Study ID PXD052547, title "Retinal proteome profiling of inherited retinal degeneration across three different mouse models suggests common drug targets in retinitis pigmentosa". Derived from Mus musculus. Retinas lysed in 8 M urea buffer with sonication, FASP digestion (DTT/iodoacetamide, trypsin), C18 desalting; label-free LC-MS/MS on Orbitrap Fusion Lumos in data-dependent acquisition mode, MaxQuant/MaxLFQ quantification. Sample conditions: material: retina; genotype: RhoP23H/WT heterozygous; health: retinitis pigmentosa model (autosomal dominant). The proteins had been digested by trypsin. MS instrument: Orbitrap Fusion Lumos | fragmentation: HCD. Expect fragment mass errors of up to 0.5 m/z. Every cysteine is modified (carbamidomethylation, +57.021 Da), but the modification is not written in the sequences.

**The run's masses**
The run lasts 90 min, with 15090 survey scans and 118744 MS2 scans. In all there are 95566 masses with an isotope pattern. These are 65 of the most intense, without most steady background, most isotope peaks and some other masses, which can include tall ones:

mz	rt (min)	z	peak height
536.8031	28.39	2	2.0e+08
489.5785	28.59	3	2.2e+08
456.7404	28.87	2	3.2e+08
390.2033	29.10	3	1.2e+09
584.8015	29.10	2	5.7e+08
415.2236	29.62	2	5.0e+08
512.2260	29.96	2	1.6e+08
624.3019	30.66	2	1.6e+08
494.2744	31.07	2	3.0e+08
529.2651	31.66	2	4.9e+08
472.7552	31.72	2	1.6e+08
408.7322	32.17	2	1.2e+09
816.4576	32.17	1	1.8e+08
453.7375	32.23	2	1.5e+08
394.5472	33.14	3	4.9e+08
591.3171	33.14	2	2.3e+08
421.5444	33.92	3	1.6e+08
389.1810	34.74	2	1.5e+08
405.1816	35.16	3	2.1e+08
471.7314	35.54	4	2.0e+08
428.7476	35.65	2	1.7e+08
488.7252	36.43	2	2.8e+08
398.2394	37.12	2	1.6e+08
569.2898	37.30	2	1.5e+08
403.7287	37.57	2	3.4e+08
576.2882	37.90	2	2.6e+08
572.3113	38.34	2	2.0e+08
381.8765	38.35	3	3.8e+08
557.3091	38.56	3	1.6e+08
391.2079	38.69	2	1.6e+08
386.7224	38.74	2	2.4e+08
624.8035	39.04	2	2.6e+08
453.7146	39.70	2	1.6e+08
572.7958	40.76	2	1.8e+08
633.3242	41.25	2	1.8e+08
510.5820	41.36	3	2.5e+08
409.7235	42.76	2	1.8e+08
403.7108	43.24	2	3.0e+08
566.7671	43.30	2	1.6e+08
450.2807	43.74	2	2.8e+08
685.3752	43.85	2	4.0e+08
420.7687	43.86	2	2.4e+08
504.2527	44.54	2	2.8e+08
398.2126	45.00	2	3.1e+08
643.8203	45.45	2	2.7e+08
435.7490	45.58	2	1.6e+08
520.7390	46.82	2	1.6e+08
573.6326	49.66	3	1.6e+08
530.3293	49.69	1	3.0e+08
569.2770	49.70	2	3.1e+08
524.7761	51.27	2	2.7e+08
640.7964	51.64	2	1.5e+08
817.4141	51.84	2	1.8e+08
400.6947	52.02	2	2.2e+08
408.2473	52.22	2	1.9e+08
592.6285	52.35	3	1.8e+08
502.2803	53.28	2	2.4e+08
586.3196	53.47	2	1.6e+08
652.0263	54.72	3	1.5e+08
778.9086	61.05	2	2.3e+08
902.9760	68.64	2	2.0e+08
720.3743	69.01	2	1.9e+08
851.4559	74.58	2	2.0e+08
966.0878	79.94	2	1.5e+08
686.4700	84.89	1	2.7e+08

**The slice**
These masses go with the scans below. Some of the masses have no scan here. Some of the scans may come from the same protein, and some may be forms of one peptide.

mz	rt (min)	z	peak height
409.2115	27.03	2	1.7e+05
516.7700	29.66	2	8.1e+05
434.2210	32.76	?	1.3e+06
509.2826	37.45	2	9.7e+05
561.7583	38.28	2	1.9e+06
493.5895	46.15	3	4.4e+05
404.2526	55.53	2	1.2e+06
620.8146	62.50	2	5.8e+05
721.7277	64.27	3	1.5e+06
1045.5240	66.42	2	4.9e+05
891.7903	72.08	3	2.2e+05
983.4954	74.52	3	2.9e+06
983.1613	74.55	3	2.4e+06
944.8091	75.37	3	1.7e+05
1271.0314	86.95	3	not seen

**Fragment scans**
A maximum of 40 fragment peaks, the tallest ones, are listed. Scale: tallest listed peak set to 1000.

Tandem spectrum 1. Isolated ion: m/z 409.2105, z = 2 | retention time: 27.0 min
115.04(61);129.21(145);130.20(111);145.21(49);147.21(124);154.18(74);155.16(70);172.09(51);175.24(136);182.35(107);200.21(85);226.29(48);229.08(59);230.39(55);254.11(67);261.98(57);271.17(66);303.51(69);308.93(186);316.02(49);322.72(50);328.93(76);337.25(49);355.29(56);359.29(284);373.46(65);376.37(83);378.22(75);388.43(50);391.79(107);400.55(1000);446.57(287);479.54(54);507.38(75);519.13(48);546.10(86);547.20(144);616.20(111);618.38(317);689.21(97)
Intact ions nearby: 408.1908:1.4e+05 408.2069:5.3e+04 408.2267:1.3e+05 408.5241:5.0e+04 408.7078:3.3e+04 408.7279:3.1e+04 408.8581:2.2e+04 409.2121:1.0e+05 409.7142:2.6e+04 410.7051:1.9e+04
Match: QAATSPSR
Posterior probability: 0.99
Competing matches: none close
Fragment annotation:
y1: 175.24
y3: 359.29
y5: 547.20
y6: 618.38
y7: 689.21
b2: 200.21
b3: 271.17
b2-18: 182.35
b3-17: 254.11
b4-17: 355.29
a2: 172.09
precursor-18(2+): 400.55

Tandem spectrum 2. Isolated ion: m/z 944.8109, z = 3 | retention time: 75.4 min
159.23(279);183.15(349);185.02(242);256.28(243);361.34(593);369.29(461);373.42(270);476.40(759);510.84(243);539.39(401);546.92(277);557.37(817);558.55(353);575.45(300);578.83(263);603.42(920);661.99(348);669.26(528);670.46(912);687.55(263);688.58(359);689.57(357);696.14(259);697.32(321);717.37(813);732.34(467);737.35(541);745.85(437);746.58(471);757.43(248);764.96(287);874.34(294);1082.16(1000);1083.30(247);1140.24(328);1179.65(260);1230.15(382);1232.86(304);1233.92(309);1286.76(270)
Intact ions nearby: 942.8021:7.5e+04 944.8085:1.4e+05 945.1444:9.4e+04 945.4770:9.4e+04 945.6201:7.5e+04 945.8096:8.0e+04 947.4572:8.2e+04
Match: LPGTWDPATHQGGN[+0.9840]GILLEGELVDVSR
Posterior probability: 0.65
Competing matches: LPGTWDPATHQ[+0.9840]GGNGILLEGELVDVSR, 0.25
Fragment annotation under the best match:
y3: 361.34
y4: 476.40
y5: 575.45
y6: 688.58
y21(2+): 1082.16
y23(2+): 1232.86
b4: 369.29
b6: 670.46
b14(2+): 717.37
b15(2+): 745.85
a2: 183.15
immonium W: 159.23

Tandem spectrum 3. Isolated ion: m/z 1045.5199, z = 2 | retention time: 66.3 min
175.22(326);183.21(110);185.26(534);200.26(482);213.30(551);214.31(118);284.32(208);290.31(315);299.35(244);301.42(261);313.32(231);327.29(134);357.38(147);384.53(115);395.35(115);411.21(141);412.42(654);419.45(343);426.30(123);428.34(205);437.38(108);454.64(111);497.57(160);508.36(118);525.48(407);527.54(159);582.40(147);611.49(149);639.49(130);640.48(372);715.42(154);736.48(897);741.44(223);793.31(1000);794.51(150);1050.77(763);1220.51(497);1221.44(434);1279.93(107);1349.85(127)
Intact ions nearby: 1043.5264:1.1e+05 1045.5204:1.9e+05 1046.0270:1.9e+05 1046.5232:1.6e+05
Match: LVAQLDTEGIGSLGPGYEDR
Posterior probability: 0.99
Competing matches: none close
Fragment annotation:
y1: 175.22
y2: 290.31
y3: 419.45
y4: 582.40
y5: 639.49
y6: 736.48
y7: 793.31
y10: 1050.77
y13: 1349.85
b2: 213.30
b3: 284.32
b4: 412.42
b5: 525.48
b6: 640.48
b7: 741.44
b4-17: 395.35
b5-17: 508.36
b13-18: 1279.93
a2: 185.26
a4: 384.53
a5: 497.57
y7+i: 794.51

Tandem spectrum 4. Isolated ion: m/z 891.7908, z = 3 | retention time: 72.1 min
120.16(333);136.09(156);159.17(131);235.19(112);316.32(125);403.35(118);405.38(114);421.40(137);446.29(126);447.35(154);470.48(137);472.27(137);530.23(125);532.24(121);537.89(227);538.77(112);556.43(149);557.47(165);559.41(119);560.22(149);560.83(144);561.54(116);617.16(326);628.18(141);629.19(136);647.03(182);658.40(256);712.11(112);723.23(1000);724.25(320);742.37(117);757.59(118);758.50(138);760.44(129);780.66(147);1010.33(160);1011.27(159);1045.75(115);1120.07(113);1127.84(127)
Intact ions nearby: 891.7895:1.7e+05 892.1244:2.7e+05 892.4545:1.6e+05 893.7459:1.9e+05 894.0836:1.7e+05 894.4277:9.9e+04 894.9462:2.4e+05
Match: VSFSYAGLSSDDPDLGPAHVVTVIAR
Posterior probability: 0.99
Competing matches: none close
Fragment annotation:
y5: 559.41
y6: 658.40
y7: 757.59
y14(2+): 723.23
y15(2+): 780.66
y20(2+): 1010.33
y21(2+): 1045.75
b4: 421.40
a2: 159.17
y18(3+) or y12(2+): 617.16
immonium F: 120.16
immonium Y: 136.09

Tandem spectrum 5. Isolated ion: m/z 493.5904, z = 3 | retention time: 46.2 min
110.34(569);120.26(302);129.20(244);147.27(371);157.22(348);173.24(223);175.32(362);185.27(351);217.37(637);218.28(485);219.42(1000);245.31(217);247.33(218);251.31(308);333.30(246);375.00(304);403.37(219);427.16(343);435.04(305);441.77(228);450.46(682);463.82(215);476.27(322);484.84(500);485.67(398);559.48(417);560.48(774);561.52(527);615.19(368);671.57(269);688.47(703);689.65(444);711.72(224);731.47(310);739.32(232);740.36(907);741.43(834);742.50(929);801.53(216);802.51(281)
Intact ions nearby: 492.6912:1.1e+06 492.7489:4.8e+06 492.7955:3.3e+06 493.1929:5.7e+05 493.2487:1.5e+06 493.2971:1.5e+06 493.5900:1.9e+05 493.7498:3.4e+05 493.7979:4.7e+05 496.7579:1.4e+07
Match: HLSLCHGLSDLAR
Posterior probability: 0.80
Competing matches: none close
Fragment annotation:
y1: 175.32
y7: 731.47
y8(2+): 435.04
y11(2+): 615.19
y12(2+): 671.57
b2: 251.31
b6(2+): 375.00
b7(2+): 403.37
y1-18: 157.22
immonium H: 110.34

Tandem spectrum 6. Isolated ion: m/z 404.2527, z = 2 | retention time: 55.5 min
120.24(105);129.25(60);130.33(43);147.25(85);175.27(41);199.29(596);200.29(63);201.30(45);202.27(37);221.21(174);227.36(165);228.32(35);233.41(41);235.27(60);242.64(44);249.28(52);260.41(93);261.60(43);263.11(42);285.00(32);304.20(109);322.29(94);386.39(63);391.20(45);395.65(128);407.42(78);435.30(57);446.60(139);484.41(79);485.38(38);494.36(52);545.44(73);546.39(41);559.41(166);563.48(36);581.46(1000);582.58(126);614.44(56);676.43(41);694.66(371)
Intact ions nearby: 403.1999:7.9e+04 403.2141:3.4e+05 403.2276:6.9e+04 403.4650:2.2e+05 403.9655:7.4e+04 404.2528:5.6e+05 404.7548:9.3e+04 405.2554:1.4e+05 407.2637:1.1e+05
Match: LLSSFLK
Posterior probability: 0.60
Competing matches: LISSFLK, 0.35
Fragment annotation under the best match:
y1: 147.25
y2: 260.41
y3: 407.42
y4: 494.36
y5: 581.46
y6: 694.66
b2: 227.36
y1-18: 129.25
y5-18: 563.48
a2: 199.29
precursor-18(2+): 395.65
immonium F: 120.24
y5+i: 582.58

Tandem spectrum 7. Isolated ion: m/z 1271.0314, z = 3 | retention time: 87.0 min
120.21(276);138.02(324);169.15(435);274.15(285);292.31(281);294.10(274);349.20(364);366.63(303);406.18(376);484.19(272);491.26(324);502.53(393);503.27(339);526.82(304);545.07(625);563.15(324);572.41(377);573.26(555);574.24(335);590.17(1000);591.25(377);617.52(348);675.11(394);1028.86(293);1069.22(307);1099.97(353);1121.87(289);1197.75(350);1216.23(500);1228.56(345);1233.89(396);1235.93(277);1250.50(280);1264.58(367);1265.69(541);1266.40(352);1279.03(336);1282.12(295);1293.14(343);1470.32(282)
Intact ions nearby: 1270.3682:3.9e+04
Match: ATTLPPAPVTTATRATSRVVTIAARPTTTTAYPATQR
Posterior probability: 0.25
Competing matches: TATSLAEGLSLVVSPDSIHSVAPENEGRLVHIIGALR selected as M+2, 0.25
Fragment annotation under the best match:
y5: 572.41
b3: 274.15
b5: 484.19
b12 or y21-18(2+): 1121.87

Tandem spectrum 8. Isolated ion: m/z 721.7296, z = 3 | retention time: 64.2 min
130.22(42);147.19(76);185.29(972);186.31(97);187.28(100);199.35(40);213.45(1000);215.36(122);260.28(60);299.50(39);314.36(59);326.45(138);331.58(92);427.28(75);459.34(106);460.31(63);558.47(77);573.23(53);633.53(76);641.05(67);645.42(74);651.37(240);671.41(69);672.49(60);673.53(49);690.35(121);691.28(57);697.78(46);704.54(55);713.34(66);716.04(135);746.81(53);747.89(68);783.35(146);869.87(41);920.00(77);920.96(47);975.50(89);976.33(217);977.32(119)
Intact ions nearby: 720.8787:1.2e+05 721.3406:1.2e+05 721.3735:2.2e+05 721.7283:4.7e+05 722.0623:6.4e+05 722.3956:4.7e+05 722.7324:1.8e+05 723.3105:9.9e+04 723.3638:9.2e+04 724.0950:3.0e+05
Match: IVITGDADIDHDQVLVQAIK
Posterior probability: 0.99
Competing matches: none close
Fragment annotation:
y1: 147.19
y2: 260.28
y3: 331.58
y4: 459.34
y5: 558.47
y6: 671.41
y12(2+): 690.35
y14(2+): 783.35
y18(2+): 976.33
y18(3+): 651.37
b2: 213.45
b3: 326.45
b4: 427.28
y1-17: 130.22
y3-17: 314.36
a2: 185.29
precursor-18(3+): 716.04

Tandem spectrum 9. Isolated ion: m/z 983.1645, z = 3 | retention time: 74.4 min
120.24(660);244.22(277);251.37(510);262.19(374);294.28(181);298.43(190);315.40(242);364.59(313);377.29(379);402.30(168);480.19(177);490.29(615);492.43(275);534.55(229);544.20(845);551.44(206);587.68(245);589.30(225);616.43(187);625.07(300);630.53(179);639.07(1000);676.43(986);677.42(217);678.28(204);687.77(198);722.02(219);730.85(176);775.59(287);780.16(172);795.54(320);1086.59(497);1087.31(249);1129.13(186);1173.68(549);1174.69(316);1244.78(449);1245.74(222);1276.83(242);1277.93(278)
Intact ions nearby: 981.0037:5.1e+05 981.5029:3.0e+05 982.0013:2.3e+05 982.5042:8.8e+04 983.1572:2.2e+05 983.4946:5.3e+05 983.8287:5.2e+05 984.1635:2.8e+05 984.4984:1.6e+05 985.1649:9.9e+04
Match: LHLQSTDYGNFLANEASPLTVSVIDDK
Posterior probability: 0.99
Competing matches: none close
Fragment annotation:
y2: 262.19
y3: 377.29
y4: 490.29
y5: 589.30
y6: 676.43
y7: 775.59
y10: 1086.59
y10(2+): 544.20
y11: 1173.68
y11(2+): 587.68
y12: 1244.78
y13(2+): 687.77
y15(2+): 780.16
b2: 251.37
b3: 364.59
b4: 492.43
b7: 795.54
b8(2+): 480.19
b11: 1276.83
b11(2+): 639.07
b13(2+): 730.85
b20(2+): 1087.31
y2-18: 244.22
b13-18(2+): 722.02
a5: 551.44
immonium F: 120.24
y6+i: 677.42
y11+i: 1174.69
y12+i: 1245.74

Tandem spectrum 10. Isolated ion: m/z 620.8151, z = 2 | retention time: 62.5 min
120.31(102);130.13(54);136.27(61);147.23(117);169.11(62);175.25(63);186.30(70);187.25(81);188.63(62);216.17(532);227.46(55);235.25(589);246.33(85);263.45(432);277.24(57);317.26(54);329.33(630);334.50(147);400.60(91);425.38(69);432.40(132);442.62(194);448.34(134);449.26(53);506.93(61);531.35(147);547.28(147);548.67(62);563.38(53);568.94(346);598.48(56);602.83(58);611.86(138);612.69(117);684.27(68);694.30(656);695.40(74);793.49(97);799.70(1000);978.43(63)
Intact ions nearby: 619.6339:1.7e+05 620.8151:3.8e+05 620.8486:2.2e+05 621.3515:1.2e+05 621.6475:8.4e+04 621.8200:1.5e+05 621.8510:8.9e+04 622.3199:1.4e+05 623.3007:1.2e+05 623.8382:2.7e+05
Match: DFANVYVDAVK
Posterior probability: 0.99
Competing matches: none close
Fragment annotation:
y1: 147.23
y2: 246.33
y3: 317.26
y4: 432.40
y5: 531.35
y6: 694.30
y7: 793.49
y10(2+): 563.38
b2: 263.45
b3: 334.50
b4: 448.34
b5: 547.28
y1-17: 130.13
a2: 235.25
precursor-18(2+): 611.86
immonium F: 120.31
immonium Y: 136.27
b4+i: 449.26
y6+i: 695.40

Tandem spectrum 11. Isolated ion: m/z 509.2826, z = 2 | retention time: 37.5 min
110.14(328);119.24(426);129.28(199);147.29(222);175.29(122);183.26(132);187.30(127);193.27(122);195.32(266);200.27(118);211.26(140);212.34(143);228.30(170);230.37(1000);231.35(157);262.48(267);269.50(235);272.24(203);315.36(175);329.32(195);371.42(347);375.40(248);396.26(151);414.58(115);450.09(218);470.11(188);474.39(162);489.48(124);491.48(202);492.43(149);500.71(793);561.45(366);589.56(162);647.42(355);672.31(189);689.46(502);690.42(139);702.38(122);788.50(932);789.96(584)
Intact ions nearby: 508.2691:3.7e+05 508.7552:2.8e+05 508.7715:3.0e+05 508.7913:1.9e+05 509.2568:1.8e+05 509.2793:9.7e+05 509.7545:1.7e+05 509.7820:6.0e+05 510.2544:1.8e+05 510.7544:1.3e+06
Match: TQVQSVIDK
Posterior probability: 0.99
Competing matches: none close
Fragment annotation:
y1: 147.29
y2: 262.48
y3: 375.40
y4: 474.39
y5: 561.45
y6: 689.46
y7: 788.50
b2: 230.37
b3: 329.32
y1-18: 129.28
b2-18: 212.34
precursor-18(2+): 500.71
y6+i: 690.42

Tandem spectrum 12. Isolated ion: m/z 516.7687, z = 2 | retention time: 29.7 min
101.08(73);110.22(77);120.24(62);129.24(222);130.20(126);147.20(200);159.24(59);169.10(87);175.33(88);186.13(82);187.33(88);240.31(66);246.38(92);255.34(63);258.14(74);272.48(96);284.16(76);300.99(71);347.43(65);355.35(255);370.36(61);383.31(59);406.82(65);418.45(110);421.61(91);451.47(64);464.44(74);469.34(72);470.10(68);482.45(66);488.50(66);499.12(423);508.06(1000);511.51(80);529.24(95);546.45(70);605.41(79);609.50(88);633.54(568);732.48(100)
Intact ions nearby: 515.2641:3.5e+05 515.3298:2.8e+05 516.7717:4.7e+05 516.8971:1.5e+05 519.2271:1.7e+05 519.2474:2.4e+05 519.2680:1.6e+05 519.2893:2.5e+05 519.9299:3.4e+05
Match: QGDVSQATVK
Posterior probability: 0.99
Competing matches: none close
Fragment annotation:
y1: 147.20
y2: 246.38
y3: 347.43
y4: 418.45
y5: 546.45
y6: 633.54
y7: 732.48
b2: 186.13
y1-18: 129.24
b2-17: 169.10
b3-17: 284.16
b4-17: 383.31
b5-18: 469.34
a1: 101.08
precursor-18(2+): 508.06

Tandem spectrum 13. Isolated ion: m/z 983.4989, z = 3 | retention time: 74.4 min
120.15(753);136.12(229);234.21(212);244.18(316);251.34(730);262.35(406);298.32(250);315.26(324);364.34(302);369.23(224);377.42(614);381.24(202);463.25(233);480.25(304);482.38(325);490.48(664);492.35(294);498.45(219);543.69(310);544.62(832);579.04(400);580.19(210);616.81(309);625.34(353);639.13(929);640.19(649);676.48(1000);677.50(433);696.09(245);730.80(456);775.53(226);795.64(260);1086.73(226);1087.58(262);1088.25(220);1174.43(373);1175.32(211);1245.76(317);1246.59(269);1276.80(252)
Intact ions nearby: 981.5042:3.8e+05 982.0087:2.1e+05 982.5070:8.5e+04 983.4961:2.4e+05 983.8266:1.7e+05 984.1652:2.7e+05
Match: LHLQSTDYGNFLANEASPLTVSVIDDK selected as M+1
Posterior probability: 0.85
Competing matches: none close
Fragment annotation:
y2: 262.35
y3: 377.42
y4: 490.48
y6: 676.48
y7: 775.53
y10: 1086.73
b2: 251.34
b3: 364.34
b4: 492.35
b7: 795.64
b11: 1276.80
b11(2+): 639.13
b13(2+): 730.80
immonium F: 120.15
immonium Y: 136.12
y6+i: 677.50

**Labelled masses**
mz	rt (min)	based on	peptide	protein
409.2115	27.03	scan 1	QAATSPSR	Igsf8
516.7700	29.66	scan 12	QGDVSQATVK	Fyco1
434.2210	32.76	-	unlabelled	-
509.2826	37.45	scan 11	TQVQSVIDK	Apoa1
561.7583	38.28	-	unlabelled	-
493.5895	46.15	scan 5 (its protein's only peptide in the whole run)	HLSLCHGLSDLAR (uncertain)	Cpsf2, if the peptide is right (rests on one peptide)
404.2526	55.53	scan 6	LLSSFLK (I or L uncertain)	Epb41 (or a close relative)
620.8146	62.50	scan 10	DFANVYVDAVK	Apoa1
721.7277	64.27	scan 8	IVITGDADIDHDQVLVQAIK	Epb41
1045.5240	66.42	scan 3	LVAQLDTEGIGSLGPGYEDR	Igsf8
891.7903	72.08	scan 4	VSFSYAGLSSDDPDLGPAHVVTVIAR	Tmem43
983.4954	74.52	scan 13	LHLQSTDYGNFLANEASPLTVSVIDDK selected as M+1	Atp6v0d1
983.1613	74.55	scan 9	LHLQSTDYGNFLANEASPLTVSVIDDK	Atp6v0d1
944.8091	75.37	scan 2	LPGTWDPATHQGGN[+0.9840]GILLEGELVDVSR (site uncertain)	Arpin
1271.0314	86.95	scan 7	ATTLPPAPVTTATRATSRVVTIAARPTTTTAYPATQR (only a guess)	-

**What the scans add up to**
- Scans 1 and 3: 2 peptides of Immunoglobulin superfamily member 8 (Igsf8, Q8R366). These scans cover residues 164-171 and 356-375 of its 611 residues.
- Scans 6 and 8: 2 peptides of Protein 4.1 (Epb41, P48193). These scans cover residues 84-90 and 814-833 of its 858 residues. 1 of the peptides could also come from a close relative.
- Scans 10 and 11: 2 peptides of Apolipoprotein A-I (Apoa1, Q00623). These scans cover residues 36-46 and 248-256 of its 264 residues.